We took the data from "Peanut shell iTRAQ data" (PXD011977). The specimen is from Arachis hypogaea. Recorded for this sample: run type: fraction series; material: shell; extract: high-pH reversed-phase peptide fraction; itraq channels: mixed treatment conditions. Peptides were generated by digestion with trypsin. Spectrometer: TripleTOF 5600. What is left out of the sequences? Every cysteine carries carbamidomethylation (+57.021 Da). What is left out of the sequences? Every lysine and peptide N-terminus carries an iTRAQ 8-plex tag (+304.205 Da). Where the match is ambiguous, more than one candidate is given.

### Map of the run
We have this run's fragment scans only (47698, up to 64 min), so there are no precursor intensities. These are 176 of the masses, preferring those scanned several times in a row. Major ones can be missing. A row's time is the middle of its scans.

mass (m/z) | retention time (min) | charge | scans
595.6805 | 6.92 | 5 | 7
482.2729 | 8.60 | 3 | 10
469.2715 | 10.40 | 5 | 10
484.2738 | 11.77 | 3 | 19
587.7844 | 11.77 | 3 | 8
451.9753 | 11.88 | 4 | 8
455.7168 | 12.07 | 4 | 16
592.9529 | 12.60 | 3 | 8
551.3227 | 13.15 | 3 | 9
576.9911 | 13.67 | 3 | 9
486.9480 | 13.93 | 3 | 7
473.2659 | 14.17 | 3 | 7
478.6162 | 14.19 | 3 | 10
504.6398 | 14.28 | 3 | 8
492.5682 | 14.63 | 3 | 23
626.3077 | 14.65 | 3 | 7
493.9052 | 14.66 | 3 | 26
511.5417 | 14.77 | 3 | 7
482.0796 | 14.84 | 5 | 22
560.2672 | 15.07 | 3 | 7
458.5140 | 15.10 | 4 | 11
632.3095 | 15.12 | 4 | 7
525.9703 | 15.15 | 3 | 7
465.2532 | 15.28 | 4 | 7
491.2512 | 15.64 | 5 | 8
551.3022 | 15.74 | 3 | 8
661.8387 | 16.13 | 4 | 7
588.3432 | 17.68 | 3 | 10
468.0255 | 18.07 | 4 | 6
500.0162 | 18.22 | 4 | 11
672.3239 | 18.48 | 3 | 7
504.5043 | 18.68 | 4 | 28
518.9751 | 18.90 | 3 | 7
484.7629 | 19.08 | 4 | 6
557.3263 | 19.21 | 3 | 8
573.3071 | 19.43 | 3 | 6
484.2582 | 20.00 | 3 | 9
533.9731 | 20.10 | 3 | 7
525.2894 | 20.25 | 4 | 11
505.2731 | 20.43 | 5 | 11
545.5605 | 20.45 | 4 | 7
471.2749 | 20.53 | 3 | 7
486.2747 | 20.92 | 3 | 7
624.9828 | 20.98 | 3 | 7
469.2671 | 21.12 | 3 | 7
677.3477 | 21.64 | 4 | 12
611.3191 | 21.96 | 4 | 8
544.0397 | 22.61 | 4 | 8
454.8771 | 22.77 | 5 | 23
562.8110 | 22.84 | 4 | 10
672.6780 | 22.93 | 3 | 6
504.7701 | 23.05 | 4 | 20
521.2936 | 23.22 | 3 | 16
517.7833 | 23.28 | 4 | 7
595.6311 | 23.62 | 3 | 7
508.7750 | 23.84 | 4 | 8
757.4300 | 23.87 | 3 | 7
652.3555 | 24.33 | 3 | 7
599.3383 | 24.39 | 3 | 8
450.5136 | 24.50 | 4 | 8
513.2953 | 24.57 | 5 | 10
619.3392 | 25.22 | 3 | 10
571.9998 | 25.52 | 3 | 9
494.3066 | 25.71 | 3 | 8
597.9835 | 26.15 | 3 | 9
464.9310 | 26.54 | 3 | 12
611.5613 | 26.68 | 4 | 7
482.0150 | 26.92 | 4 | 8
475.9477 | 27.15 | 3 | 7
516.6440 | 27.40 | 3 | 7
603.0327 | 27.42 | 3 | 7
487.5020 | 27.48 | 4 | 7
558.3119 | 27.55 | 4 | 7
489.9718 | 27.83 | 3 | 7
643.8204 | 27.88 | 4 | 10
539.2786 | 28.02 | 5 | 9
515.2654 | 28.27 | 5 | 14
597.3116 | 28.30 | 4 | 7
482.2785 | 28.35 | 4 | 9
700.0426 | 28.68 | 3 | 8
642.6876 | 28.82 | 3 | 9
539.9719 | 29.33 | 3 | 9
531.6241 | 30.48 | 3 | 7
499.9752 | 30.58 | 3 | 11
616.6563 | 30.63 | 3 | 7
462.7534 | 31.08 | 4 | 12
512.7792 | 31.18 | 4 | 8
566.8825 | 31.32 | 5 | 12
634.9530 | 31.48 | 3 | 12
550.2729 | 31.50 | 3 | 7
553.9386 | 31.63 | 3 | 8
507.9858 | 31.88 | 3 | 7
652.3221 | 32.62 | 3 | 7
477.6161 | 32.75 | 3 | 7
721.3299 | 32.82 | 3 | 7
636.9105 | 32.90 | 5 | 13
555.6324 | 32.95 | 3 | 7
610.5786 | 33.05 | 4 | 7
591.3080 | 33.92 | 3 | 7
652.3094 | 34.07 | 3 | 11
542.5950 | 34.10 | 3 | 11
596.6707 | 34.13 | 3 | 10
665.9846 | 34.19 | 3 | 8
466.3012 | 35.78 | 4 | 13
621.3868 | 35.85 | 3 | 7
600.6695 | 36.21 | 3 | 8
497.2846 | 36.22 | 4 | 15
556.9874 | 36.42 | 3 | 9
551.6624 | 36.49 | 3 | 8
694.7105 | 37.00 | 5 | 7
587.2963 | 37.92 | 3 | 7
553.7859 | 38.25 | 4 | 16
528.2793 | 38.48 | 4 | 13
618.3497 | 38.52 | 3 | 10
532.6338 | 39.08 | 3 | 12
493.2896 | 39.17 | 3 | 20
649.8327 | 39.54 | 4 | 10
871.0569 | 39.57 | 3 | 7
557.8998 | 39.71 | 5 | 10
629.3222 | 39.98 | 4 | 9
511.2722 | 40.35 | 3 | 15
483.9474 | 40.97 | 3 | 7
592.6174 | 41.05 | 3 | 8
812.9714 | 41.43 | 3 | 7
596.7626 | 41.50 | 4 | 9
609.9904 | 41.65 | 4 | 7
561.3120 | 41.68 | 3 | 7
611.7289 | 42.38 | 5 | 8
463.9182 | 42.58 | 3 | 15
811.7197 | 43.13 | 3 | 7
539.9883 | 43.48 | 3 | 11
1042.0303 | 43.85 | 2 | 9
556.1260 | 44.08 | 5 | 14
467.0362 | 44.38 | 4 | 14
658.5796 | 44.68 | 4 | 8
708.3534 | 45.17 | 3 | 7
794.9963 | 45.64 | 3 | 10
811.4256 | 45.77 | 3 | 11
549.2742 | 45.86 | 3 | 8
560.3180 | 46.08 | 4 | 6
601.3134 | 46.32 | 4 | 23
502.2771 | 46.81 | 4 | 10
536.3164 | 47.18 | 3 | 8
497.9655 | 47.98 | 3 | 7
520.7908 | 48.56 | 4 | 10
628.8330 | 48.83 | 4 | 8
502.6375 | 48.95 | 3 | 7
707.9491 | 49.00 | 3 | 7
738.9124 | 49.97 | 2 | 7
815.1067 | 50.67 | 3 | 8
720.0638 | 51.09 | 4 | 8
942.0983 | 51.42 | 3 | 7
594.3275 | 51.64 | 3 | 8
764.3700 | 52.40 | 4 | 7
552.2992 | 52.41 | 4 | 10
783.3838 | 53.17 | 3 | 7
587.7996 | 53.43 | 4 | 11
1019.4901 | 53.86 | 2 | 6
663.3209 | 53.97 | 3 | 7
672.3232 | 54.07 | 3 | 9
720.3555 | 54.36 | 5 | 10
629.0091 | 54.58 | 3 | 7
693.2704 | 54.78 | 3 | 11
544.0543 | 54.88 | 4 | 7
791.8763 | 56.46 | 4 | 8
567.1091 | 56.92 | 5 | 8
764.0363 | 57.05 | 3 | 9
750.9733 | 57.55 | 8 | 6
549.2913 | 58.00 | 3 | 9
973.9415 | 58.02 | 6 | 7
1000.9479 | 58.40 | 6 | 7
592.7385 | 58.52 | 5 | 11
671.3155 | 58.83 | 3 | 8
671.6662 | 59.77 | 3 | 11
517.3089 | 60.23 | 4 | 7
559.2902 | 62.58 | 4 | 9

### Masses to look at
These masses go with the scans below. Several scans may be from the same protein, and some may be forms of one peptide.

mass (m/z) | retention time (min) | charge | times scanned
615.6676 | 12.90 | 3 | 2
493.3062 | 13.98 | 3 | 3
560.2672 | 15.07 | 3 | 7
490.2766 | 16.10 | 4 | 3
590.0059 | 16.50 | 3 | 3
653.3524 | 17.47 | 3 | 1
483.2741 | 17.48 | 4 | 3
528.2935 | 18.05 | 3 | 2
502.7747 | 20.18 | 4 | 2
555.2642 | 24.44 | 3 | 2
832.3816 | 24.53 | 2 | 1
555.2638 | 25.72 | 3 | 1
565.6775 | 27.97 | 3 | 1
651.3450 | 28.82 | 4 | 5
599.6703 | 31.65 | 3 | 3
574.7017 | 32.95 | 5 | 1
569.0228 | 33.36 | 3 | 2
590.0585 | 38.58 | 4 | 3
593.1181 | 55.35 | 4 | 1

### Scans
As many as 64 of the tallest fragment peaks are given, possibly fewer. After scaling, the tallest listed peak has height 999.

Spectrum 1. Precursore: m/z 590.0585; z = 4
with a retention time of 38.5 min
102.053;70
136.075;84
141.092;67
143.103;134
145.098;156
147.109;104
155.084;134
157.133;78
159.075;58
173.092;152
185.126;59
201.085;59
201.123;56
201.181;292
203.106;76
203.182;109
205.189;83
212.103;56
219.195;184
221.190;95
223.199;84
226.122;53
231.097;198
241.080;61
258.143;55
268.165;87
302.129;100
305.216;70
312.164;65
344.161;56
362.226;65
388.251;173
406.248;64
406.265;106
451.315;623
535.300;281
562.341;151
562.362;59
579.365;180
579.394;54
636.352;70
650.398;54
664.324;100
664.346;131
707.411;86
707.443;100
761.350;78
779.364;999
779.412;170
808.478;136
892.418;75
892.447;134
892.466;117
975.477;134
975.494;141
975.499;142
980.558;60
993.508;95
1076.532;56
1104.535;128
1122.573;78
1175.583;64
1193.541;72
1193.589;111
Sequence: TEEDLTEAIATATGAQK (confidence 0.99)
Assigned peaks: {"779.364": "b4", "451.315": "y1", "535.300": "b2", "231.097": "internal TE", "579.365": "y2", "145.098": "internal AT-CO", "173.092": "internal AT", "562.341": "y2-NH3", "975.494": "b6-H2O", "808.478": "y5", "892.447": "b5", "155.084": "internal AT-H2O", "664.346": "b3", "1104.535": "b7-H2O", "1193.589": "b8", "406.265": "b1", "302.129": "internal TEA", "707.443": "y4", "993.508": "b6", "157.133": "internal AI-CO", "761.350": "b4-H2O", "1122.573": "b7", "203.106": "internal TE-CO", "102.053": "E immonium", "305.216": "cleaved tag", "636.352": "a3", "1175.583": "b8-H2O", "980.558": "y7", "185.126": "internal AI", "201.085": "internal EA", "159.075": "internal TG", "650.398": "y3"}

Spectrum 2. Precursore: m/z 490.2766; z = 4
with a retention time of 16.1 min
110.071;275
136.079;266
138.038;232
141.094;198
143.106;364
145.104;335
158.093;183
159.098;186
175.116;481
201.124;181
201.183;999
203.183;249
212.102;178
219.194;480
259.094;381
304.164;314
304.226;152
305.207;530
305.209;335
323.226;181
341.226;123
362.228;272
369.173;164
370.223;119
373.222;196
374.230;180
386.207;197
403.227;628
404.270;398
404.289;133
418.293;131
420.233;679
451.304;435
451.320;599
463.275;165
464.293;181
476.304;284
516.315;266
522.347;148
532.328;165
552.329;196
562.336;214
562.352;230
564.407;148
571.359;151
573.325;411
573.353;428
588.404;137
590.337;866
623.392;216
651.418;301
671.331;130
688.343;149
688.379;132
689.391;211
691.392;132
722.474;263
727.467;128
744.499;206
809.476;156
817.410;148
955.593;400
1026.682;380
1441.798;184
Sequence: VALRPNVSEN[Deamidated]GLVER (confidence 0.98)
Assigned peaks: {"403.227": "y3", "175.116": "y1", "573.325": "y5", "955.593": "b6", "305.209": "cleaved tag", "304.164": "y2", "516.315": "y4", "562.352": "b8-H2O^2+", "744.499": "b4", "386.207": "y3-NH3", "158.093": "y1-NH3", "571.359": "b8^2+", "817.410": "y7", "588.404": "b3", "404.289": "b1", "688.379": "y6", "671.331": "y6-NH3", "727.467": "b4-NH3", "341.226": "internal ALR"}

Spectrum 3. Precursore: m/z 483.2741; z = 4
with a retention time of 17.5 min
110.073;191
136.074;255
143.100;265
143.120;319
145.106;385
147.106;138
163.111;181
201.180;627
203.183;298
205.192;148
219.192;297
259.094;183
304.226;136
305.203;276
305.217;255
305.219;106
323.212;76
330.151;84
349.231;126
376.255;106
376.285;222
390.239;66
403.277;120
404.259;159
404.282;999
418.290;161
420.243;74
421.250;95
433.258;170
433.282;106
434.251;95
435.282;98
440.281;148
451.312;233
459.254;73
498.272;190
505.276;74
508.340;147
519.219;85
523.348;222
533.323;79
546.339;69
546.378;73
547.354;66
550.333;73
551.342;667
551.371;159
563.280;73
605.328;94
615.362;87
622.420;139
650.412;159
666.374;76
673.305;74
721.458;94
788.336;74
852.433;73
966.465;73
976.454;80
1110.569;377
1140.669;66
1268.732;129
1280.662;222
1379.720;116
Sequence: VFVAVDTDRDGK (confidence 0.99)
Assigned peaks: {"404.282": "b1", "551.342": "b2", "1110.569": "y7", "451.312": "y1", "376.285": "a1", "523.348": "a2", "1280.662": "y9", "498.272": "y6^2+", "650.412": "b3", "508.340": "y2", "622.420": "a3", "1379.720": "y10", "605.328": "y8^2+", "721.458": "b4", "533.323": "b2-H2O", "390.239": "y4^2+"}

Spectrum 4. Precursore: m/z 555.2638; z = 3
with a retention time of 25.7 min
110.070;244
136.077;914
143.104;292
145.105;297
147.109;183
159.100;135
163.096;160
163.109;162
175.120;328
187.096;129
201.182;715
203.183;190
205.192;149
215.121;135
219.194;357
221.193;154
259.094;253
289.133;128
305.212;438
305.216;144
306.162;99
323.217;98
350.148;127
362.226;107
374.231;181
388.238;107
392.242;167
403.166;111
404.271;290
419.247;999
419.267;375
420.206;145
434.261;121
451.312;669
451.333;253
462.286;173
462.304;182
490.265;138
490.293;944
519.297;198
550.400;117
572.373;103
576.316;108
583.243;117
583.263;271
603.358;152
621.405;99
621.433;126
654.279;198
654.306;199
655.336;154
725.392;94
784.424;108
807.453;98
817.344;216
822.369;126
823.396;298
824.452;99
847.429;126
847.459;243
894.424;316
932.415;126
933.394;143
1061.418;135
Sequence: NALEN[Deamidated]YAYNMR (confidence 0.98)
Assigned peaks: {"419.247": "b1", "490.293": "b2", "136.077": "Y immonium", "305.212": "cleaved tag", "175.120": "y1", "583.263": "y4", "847.459": "b5", "817.344": "y6", "654.306": "y5", "462.304": "a2", "603.358": "b3", "420.206": "y3", "1061.418": "y8", "289.133": "y2-NH3", "932.415": "y7", "403.166": "y3-NH3", "306.162": "y2"}

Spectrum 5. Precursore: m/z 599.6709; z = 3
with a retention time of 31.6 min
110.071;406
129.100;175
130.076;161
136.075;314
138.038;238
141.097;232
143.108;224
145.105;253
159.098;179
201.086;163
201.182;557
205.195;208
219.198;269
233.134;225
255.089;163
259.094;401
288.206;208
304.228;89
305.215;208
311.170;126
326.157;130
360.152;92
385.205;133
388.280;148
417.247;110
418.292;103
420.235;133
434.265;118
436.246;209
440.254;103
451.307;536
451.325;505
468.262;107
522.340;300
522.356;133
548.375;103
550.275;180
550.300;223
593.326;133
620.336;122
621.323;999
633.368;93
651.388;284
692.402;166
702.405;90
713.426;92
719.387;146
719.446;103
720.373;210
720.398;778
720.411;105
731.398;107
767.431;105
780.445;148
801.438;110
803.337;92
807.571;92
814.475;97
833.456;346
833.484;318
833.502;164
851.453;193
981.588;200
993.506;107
Sequence: MNAVLLAEEAK (confidence 0.99)
Assigned peaks: {"621.323": "b3", "720.398": "b4", "451.325": "y1", "833.456": "y5-H2O", "833.484": "b5", "651.388": "y3", "550.300": "b2", "436.246": "b1", "305.215": "cleaved tag", "851.453": "y5", "692.402": "a4", "780.445": "y4", "522.356": "y2", "593.326": "a3", "417.247": "y5-H2O^2+", "633.368": "y3-H2O", "702.405": "b4-H2O"}

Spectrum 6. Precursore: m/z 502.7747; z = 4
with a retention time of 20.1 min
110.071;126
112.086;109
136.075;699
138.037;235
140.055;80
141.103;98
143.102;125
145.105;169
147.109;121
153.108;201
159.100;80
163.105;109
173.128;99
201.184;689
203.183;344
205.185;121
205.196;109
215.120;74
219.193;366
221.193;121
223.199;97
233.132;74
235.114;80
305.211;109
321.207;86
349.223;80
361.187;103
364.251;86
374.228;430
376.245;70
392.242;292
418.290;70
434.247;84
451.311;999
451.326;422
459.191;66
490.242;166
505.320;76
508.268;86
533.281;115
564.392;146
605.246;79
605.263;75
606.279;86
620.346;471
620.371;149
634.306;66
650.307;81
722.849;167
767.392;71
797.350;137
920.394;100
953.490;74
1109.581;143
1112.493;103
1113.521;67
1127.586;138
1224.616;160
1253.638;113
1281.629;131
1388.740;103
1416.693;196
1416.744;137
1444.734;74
Sequence: SLDFGERN[Deamidated]GYLK (confidence 0.85); alternatively SLDFGERNGYLK picked at isotope +1 (confidence 0.10)
Either deamidation, or the instrument picked a heavier isotope.
Assigned peaks for the leading candidate: {"451.311": "y1", "136.075": "Y immonium", "620.346": "b3", "392.242": "b1", "1416.693": "a10", "722.849": "b10^2+", "490.242": "internal FGER", "1224.616": "b8", "564.392": "y2", "1109.581": "b7", "1281.629": "b9", "1253.638": "a9", "305.211": "cleaved tag", "112.086": "R-NH3 immonium", "1388.740": "y9", "364.251": "a1", "505.320": "b2", "1444.734": "b10", "953.490": "b6", "767.392": "b4"}

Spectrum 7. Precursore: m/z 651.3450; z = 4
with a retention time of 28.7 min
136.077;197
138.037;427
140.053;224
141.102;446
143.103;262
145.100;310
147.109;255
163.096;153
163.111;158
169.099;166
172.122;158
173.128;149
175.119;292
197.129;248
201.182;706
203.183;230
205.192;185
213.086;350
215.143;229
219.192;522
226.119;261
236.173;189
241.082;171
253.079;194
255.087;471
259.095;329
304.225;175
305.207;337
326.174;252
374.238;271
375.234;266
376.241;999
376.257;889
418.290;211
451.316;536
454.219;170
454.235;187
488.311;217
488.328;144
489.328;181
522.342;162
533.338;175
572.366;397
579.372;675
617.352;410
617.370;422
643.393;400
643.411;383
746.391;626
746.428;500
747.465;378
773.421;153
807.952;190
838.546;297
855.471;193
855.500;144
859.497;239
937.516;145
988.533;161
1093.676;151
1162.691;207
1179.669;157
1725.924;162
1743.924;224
Sequence: TKPSASFTGEEIEELTVR (confidence 0.99)
Assigned peaks: {"746.391": "y6", "617.370": "y5", "305.207": "cleaved tag", "838.546": "b2", "175.119": "y1", "375.234": "y3", "859.497": "y7", "1743.924": "b11", "488.311": "y4", "1162.691": "b6-H2O", "807.952": "b10^2+", "1725.924": "b11-H2O", "988.533": "y8", "1093.676": "b5"}

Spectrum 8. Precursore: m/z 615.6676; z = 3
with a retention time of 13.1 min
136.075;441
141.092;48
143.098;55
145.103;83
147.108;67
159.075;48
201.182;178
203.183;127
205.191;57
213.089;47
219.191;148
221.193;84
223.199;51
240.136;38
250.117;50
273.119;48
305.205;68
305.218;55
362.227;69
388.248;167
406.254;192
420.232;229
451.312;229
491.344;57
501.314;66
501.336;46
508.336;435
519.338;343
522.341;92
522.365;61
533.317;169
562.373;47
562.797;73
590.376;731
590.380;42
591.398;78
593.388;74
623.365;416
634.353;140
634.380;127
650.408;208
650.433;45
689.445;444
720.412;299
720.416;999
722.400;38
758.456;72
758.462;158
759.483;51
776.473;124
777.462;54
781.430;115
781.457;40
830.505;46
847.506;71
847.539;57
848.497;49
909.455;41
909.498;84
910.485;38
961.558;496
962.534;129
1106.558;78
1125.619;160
Sequence: DITFQNTAGAAK (confidence 0.90)
Assigned peaks: {"451.312": "y1", "420.232": "b1", "650.408": "y4", "533.317": "b2", "634.380": "b3", "781.430": "b4", "909.498": "b5", "1106.558": "b7-H2O", "593.388": "y3", "305.205": "cleaved tag", "522.365": "y2"}
Probably mixed in: TLAVSANYPDGK/3 at m/z 615.33, with y2 508.336, b2 519.338, b3 590.376, y3 623.365, b4 689.445, y4 720.412, b5 776.473, b6 847.506, b7 961.558

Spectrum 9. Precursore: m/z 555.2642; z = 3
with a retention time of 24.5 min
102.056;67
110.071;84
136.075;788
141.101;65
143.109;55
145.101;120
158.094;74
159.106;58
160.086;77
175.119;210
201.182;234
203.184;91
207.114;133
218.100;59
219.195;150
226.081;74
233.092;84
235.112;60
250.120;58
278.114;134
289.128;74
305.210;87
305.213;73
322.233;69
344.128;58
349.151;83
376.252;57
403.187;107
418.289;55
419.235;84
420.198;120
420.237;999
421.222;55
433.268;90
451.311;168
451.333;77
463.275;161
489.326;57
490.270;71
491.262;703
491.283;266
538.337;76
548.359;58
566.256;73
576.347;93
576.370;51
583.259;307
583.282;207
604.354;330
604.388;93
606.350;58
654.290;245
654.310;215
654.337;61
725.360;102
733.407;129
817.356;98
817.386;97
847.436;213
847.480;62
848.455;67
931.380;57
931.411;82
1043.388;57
The same precursor as scan 4. A modification may sit on another residue here, which would move the fragments between the two sites. Shared peaks include that scan's y1, y3, y4, y5 and y6.
Sequence: N[Deamidated]ALENYAYNMR (confidence 0.99)
Assigned peaks: {"420.237": "b1", "136.075": "Y immonium", "604.354": "b3", "583.259": "y4", "491.283": "b2", "654.310": "y5", "847.436": "b5", "175.119": "y1", "463.275": "a2", "278.114": "internal NY", "733.407": "b4", "420.198": "y3", "403.187": "y3-NH3", "817.356": "y6", "305.210": "cleaved tag", "349.151": "internal NYA", "931.411": "y7", "289.128": "y2-NH3", "158.094": "y1-NH3", "102.056": "E immonium", "250.120": "internal NY-CO", "1043.388": "y8-NH3", "576.370": "a3"}

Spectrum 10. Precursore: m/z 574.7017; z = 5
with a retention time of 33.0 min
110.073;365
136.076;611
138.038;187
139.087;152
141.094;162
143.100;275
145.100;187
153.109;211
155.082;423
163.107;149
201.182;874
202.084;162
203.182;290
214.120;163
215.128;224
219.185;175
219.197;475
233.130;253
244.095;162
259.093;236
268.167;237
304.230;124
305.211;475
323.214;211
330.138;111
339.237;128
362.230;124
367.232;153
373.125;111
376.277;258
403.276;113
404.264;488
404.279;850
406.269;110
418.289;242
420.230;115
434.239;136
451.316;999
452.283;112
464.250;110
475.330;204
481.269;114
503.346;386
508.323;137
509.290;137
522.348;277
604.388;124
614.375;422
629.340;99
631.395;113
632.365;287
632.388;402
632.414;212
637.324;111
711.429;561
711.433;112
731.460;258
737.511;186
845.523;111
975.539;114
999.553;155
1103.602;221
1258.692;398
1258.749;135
Sequence: VVEVNEELNSSPGLVNSSPYK (confidence 0.99)
Assigned peaks: {"451.316": "y1", "404.279": "b1", "136.076": "Y immonium", "305.211": "cleaved tag", "614.375": "y2", "632.388": "b3", "503.346": "b2", "731.460": "b4", "376.277": "a1", "268.167": "internal PGL", "1103.602": "b7", "999.553": "y6", "367.232": "internal PGLV", "434.239": "y5-H2O^2+", "604.388": "a3", "481.269": "internal PGLVN", "711.433": "y3"}

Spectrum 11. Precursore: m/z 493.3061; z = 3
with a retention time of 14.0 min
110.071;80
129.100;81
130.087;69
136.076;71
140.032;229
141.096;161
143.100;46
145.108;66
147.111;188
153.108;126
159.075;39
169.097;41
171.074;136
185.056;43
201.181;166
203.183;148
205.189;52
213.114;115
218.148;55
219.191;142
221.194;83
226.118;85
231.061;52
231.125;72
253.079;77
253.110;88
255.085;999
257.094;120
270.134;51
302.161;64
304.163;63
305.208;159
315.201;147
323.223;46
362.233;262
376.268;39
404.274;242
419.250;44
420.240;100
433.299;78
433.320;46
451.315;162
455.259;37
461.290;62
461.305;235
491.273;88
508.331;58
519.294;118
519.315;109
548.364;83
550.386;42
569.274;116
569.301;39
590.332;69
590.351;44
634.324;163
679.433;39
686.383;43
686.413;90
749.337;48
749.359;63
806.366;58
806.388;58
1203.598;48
Sequence: DAVIGAVPK (confidence 0.90); alternatively GVPQIEVK (confidence 0.05)
More than one sequence is compatible with the scan.
Assigned peaks for the leading candidate: {"451.315": "y1", "305.208": "cleaved tag", "420.240": "b1", "491.273": "b2", "548.364": "y2", "433.299": "y1-H2O", "590.351": "b3"}

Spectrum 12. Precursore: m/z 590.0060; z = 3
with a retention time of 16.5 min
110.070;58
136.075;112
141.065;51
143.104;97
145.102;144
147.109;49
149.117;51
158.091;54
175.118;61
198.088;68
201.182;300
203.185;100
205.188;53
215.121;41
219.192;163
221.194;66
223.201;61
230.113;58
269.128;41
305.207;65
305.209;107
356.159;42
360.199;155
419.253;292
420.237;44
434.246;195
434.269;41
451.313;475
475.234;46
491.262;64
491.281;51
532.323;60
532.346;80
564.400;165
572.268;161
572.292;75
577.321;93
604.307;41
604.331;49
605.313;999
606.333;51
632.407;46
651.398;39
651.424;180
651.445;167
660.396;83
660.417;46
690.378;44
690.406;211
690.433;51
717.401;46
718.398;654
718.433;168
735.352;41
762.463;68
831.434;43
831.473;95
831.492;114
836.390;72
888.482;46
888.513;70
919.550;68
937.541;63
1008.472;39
Sequence: EGNLIGTQSLK (confidence 0.99)
Assigned peaks: {"605.313": "b3", "718.398": "b4", "451.313": "y1", "690.406": "a4", "434.246": "b1", "651.424": "y3", "564.400": "y2", "831.492": "b5", "305.209": "cleaved tag", "577.321": "a3", "888.513": "b6", "762.463": "y4-NH3", "919.550": "y6-H2O", "937.541": "y6", "230.113": "internal TQ", "491.281": "b2"}

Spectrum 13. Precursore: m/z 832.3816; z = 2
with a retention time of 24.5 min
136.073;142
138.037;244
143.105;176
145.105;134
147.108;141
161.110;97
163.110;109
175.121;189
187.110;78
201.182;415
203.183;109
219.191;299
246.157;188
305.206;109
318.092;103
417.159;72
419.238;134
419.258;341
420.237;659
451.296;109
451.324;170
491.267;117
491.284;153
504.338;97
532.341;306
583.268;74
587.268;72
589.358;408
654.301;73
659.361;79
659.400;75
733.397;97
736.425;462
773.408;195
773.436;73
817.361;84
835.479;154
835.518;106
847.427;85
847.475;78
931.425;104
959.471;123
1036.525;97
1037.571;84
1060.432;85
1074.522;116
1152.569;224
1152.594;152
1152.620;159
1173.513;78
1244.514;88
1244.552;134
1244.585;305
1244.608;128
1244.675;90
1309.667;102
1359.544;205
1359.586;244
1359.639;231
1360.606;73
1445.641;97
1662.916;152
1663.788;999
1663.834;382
The same neutral mass as scan 4, at another charge. A modification may sit on another residue here, which would move the fragments between the two sites. Shared peaks include scan 4's y1, y4, y5 and y6.
Sequence: N[Deamidated]ALENYAYNMR (confidence 0.99)
Assigned peaks: {"1663.788": "precursor", "420.237": "b1", "1244.585": "y10", "175.121": "y1", "491.284": "b2", "136.073": "Y immonium", "1244.608": "b8", "305.206": "cleaved tag", "931.425": "y7", "733.397": "b4", "847.427": "b5", "1060.432": "y8", "817.361": "y6", "1173.513": "y9", "583.268": "y4", "654.301": "y5", "587.268": "y9^2+"}

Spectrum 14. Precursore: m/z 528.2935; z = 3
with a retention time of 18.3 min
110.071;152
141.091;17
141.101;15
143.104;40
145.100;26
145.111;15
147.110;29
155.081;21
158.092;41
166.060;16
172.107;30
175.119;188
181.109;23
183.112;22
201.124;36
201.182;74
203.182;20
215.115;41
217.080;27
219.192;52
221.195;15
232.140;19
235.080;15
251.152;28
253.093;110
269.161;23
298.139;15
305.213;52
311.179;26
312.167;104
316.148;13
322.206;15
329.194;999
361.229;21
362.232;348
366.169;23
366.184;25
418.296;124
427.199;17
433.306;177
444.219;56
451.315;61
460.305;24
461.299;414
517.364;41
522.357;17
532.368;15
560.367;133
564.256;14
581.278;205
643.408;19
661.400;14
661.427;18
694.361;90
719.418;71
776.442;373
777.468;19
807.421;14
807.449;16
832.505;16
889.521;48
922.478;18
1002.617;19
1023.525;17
Sequence: GVVTDIIHDPGR (confidence 0.99)
Assigned peaks: {"329.194": "y3", "461.299": "b2", "776.442": "b5", "362.232": "b1", "581.278": "y5", "175.119": "y1", "433.306": "a2", "110.071": "H immonium", "560.367": "b3", "253.093": "internal HD", "312.167": "y3-NH3", "694.361": "y6", "444.219": "y4", "305.213": "cleaved tag", "889.521": "b6", "215.115": "y2-NH3", "158.092": "y1-NH3", "201.124": "internal VT", "251.152": "internal IH", "217.080": "internal TD", "311.179": "y3-H2O", "183.112": "internal VT-H2O", "155.081": "internal PG", "1002.617": "b7", "232.140": "y2", "643.408": "b4-H2O", "922.478": "y8", "661.427": "b4", "427.199": "y4-NH3", "1023.525": "y9", "807.449": "y7", "532.368": "a3", "298.139": "internal VTD-H2O", "564.256": "y5-NH3", "316.148": "internal VTD"}

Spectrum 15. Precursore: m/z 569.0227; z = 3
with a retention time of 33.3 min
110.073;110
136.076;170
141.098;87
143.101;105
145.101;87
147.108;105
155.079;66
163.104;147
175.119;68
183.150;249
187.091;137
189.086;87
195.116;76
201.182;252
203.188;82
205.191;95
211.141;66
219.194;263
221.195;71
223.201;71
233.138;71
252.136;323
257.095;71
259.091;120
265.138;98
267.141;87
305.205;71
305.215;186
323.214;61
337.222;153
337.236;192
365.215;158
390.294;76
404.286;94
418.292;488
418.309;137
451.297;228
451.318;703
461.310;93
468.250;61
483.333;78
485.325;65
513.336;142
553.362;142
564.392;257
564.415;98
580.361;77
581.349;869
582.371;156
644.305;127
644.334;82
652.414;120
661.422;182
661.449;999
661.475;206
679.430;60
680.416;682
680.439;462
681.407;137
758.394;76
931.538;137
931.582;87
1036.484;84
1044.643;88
Sequence: IYVPPGIPLK (confidence 0.99)
Assigned peaks: {"661.449": "y3", "581.349": "b2", "451.318": "y1", "418.292": "b1", "680.439": "b3", "252.136": "internal PPG", "564.392": "y2", "183.150": "internal IP-CO", "305.215": "cleaved tag", "136.076": "Y immonium", "365.215": "internal PPGI", "553.362": "a2", "513.336": "y7^2+", "931.538": "b6", "652.414": "a3", "1044.643": "b7", "390.294": "a1", "211.141": "internal IP", "155.079": "internal PG"}

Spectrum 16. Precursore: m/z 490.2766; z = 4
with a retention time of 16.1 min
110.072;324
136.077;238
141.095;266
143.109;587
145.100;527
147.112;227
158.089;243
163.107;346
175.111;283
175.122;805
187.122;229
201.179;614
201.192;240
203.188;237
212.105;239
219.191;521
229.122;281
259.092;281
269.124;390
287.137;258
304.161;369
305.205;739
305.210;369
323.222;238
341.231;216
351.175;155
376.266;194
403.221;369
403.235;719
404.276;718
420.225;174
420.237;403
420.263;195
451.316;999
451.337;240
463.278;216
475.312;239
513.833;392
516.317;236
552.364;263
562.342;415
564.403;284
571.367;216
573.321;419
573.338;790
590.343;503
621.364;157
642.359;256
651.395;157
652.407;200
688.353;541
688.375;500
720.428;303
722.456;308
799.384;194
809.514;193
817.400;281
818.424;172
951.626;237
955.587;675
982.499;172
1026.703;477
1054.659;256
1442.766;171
Same precursor as scan 2 and at about the same time. Shared peaks include that scan's b6, b8^2+, y1, y2, y3, y4, y5 and y7.
Sequence: VALRPNVSEN[Deamidated]GLVER (confidence 0.98)
Assigned peaks: {"175.122": "y1", "573.338": "y5", "403.235": "y3", "404.276": "b1", "955.587": "b6", "688.353": "y6", "562.342": "b8-H2O^2+", "304.161": "y2", "305.210": "cleaved tag", "817.400": "y7", "287.137": "y2-NH3", "1054.659": "b7", "158.089": "y1-NH3", "475.312": "b2", "516.317": "y4", "341.231": "internal ALR", "571.367": "b8^2+", "799.384": "y7-H2O", "1442.766": "b11"}

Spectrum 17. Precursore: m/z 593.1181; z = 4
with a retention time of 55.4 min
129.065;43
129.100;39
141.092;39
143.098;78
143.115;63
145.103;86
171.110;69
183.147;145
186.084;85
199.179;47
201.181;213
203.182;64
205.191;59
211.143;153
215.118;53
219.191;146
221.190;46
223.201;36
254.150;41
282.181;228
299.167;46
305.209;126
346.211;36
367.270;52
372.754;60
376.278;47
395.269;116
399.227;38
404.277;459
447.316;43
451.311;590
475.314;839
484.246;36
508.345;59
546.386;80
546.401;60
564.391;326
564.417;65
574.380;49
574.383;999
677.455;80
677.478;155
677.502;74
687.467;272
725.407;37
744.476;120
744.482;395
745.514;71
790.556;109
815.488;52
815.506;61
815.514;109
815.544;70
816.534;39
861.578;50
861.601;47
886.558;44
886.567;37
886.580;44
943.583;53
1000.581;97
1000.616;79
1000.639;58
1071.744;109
Sequence: VAVLGAAGGIGQPLALLIK (confidence 0.99)
Assigned peaks: {"574.383": "b3", "475.314": "b2", "451.311": "y1", "404.277": "b1", "744.482": "b5", "564.391": "y2", "687.467": "b4", "282.181": "internal PLA", "677.478": "y3", "211.143": "internal PL", "183.147": "internal PL-CO", "305.209": "cleaved tag", "395.269": "internal PLAL", "790.556": "y4", "1071.744": "y7", "186.084": "internal GQ", "546.386": "a3", "1000.616": "b9", "815.544": "b6", "171.110": "internal AV", "143.115": "internal AV-CO", "508.345": "internal PLALL", "943.583": "b8", "861.601": "y5", "376.278": "a1", "299.167": "internal IGQ", "447.316": "a2", "129.065": "internal GA", "816.534": "b6 M+1", "886.567": "b7"}

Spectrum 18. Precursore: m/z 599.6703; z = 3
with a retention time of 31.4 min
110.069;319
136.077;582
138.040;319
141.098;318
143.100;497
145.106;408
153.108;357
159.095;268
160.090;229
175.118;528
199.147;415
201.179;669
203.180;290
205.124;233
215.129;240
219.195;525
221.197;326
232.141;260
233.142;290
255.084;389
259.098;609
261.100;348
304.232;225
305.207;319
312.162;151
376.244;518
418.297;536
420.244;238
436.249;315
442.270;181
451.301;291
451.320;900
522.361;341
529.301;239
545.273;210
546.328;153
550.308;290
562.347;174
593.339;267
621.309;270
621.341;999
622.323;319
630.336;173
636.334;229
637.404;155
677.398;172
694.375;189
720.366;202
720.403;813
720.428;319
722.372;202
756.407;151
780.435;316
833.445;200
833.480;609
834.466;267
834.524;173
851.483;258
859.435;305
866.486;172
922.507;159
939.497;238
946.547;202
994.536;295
The same precursor as scan 5 and at about the same time. Shared peaks include that scan's b1, b2, b4, b5, y1, y2 and y4.
Sequence: MNAVLLAEEAK (confidence 0.99)
Assigned peaks: {"621.341": "b3", "451.320": "y1", "720.403": "b4", "833.480": "b5", "522.361": "y2", "780.435": "y4", "436.249": "b1", "550.308": "b2", "593.339": "a3", "834.466": "y5-NH3", "851.483": "y5", "946.547": "b6"}

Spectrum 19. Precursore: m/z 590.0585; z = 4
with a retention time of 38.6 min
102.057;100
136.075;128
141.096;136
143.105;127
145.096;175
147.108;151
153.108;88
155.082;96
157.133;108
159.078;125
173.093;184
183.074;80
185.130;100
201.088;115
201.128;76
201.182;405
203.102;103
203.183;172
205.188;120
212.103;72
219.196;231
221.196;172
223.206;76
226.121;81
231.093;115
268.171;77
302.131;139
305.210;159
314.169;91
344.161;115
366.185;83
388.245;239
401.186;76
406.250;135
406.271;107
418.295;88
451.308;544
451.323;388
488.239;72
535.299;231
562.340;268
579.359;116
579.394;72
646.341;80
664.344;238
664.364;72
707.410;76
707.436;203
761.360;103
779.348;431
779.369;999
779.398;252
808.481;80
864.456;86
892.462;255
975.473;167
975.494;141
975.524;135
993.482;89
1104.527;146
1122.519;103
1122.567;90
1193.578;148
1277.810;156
The same precursor as scan 1 and at about the same time. The peaks in common include that scan's b3, b4, b5, b7, b8, y1, y4 and y5.
Sequence: TEEDLTEAIATATGAQK (confidence 0.99)
Assigned peaks: {"779.369": "b4", "451.323": "y1", "562.340": "y2-NH3", "892.462": "b5", "664.344": "b3", "535.299": "b2", "707.436": "y4", "305.210": "cleaved tag", "1193.578": "b8", "1104.527": "b7-H2O", "975.494": "b6-H2O", "302.131": "internal TEA", "406.271": "b1", "761.360": "b4-H2O", "102.057": "E immonium", "314.169": "internal EAI", "1122.567": "b7", "993.482": "b6", "864.456": "a5", "646.341": "b3-H2O", "808.481": "y5", "579.394": "y2"}

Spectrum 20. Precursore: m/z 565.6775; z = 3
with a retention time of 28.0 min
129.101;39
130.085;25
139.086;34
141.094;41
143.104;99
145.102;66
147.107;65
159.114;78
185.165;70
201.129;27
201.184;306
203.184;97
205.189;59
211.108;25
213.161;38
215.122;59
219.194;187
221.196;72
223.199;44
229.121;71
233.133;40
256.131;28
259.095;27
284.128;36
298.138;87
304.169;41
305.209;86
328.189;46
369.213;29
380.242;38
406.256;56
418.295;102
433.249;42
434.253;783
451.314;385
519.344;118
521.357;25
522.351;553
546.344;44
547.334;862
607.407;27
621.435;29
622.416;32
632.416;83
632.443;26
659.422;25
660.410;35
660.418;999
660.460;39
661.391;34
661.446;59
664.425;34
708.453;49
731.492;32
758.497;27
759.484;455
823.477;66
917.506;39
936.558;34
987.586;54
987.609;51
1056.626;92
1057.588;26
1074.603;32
Sequence: EIIVIDSVAK (confidence 0.99)
Assigned peaks: {"660.418": "b3", "547.334": "b2", "434.253": "b1", "522.351": "y2", "759.484": "b4", "451.314": "y1", "519.344": "a2", "1056.626": "b7-H2O", "305.209": "cleaved tag", "632.416": "a3", "229.121": "internal ID", "185.165": "internal IV-CO", "823.477": "y5", "406.256": "a1", "987.586": "b6", "708.453": "y4", "328.189": "internal VID", "213.161": "internal IV", "936.558": "y6", "731.492": "a4"}

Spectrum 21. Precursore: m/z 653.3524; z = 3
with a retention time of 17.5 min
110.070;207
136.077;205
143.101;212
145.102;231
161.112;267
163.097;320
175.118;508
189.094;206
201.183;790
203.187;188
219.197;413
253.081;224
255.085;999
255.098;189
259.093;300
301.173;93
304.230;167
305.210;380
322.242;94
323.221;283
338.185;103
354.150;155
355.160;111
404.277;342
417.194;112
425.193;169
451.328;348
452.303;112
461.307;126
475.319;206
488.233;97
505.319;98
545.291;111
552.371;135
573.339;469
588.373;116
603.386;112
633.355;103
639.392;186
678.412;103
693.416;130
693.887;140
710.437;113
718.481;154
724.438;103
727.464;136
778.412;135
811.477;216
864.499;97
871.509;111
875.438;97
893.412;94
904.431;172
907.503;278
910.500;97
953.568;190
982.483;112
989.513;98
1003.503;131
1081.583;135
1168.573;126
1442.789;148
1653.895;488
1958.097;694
Same neutral mass as scan 16, at another charge. Recurring here: that scan's b1, b2, b11, y1 and y5.
Sequence: VALRPNVSEN[Deamidated]GLVER (confidence 0.98)
Assigned peaks: {"1958.097": "precursor", "175.118": "y1", "573.339": "y5", "305.210": "cleaved tag", "404.277": "b1", "475.319": "b2", "904.431": "y8", "1442.789": "b11", "727.464": "b4-NH3", "1003.503": "y9"}

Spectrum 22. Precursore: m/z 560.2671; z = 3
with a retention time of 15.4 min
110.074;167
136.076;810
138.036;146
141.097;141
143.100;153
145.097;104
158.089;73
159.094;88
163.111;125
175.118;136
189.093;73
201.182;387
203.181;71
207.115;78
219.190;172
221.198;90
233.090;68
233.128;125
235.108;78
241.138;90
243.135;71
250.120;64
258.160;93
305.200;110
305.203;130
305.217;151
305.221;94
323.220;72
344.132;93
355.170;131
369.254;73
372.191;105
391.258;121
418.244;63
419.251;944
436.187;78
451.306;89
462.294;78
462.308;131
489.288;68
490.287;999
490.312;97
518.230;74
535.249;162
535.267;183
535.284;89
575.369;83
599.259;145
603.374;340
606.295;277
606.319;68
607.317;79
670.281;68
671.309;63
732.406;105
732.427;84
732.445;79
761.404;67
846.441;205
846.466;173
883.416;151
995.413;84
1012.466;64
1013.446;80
Relative to scan 4, this peptide measures about 15.01 Da heavier. The peaks in common include scan 4's b1, b2 and y1.
Sequence: NALENYAYNM[Oxidation]R (confidence 0.99)
Assigned peaks: {"490.287": "b2", "419.251": "b1", "136.076": "Y immonium", "603.374": "b3", "606.295": "y5-CH4SO", "846.466": "b5", "599.259": "y4", "175.118": "y1", "391.258": "a1", "372.191": "y3-CH4SO", "732.427": "b4", "575.369": "a3", "462.294": "a2", "235.108": "internal YA", "436.187": "y3", "207.115": "internal YA-CO", "158.089": "y1-NH3", "243.135": "internal LE", "670.281": "y5"}

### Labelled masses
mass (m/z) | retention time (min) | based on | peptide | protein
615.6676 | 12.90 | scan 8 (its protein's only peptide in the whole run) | DITFQNTAGAAK | Pectinesterase (A0A445EHF2) (rests on one peptide)
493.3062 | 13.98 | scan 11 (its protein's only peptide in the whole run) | DAVIGAVPK | Thioredoxin domain-containing protein (A0A444Y4E5) (rests on one peptide)
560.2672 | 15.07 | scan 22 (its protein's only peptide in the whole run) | NALENYAYNM[Oxidation]R | Heat shock cognate 70 kDa protein (A0A445A9Y6) (rests on one peptide)
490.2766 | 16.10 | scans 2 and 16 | VALRPNVSEN[Deamidated]GLVER | Glycosyltransferase (A0A444YKZ4)
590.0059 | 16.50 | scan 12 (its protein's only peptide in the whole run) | EGNLIGTQSLK | Phosphomannomutase (A0A1N7TA48) (rests on one peptide)
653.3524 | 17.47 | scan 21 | VALRPNVSEN[Deamidated]GLVER | Glycosyltransferase (A0A444YKZ4)
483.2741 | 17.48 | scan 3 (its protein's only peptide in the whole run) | VFVAVDTDRDGK | Uncharacterized protein (A0A444YG39) (rests on one peptide)
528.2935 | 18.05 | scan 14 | GVVTDIIHDPGR | BHLH domain-containing protein (A0A445CIG2)
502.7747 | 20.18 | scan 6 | SLDFGERN[Deamidated]GYLK | BHLH domain-containing protein (A0A445CIG2)
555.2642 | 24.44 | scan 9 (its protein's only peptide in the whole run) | N[Deamidated]ALENYAYNMR | Heat shock cognate 70 kDa protein (A0A445A9Y6) (rests on one peptide)
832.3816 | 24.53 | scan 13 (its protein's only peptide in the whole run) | N[Deamidated]ALENYAYNMR | Heat shock cognate 70 kDa protein (A0A445A9Y6) (rests on one peptide)
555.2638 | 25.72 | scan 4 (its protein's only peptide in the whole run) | NALEN[Deamidated]YAYNMR | Heat shock cognate 70 kDa protein (A0A445A9Y6) (rests on one peptide)
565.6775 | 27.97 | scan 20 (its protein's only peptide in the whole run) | EIIVIDSVAK | isoleucine--tRNA ligase (A0A445D7A9) (rests on one peptide)
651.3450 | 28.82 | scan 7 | TKPSASFTGEEIEELTVR | malate dehydrogenase (A0A445AZS1)
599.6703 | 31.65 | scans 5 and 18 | MNAVLLAEEAK | Glycosyltransferase (A0A444YKZ4)
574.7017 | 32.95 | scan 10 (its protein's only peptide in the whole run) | VVEVNEELNSSPGLVNSSPYK | Glycine cleavage system H protein (A0A445DHE6) (rests on one peptide)
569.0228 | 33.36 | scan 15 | IYVPPGIPLK | pyruvate decarboxylase (A0A445BBS5)
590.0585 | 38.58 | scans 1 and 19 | TEEDLTEAIATATGAQK | pyruvate decarboxylase (A0A445BBS5)
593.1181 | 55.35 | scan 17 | VAVLGAAGGIGQPLALLIK | malate dehydrogenase (A0A445AZS1)

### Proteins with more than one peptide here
- Scans 1, 15 and 19: 2 peptides of pyruvate decarboxylase (Ahy_A10g051169, A0A445BBS5). These scans cover residues 360-369 and 521-537 of its 574 residues.
- Scans 2, 5, 16, 18 and 21: 2 peptides of Glycosyltransferase (Ahy_B06g081433, A0A444YKZ4). These scans cover residues 406-431 of its 495 residues.
- Scans 6 and 14: 2 peptides of BHLH domain-containing protein (Ahy_A07g037327, A0A445CIG2). These scans cover residues 439-462 of its 608 residues.
- Scans 7 and 17: 2 peptides of malate dehydrogenase (Ahy_B01g056877, A0A445AZS1). These scans cover residues 96-114 and 281-298 of its 412 residues.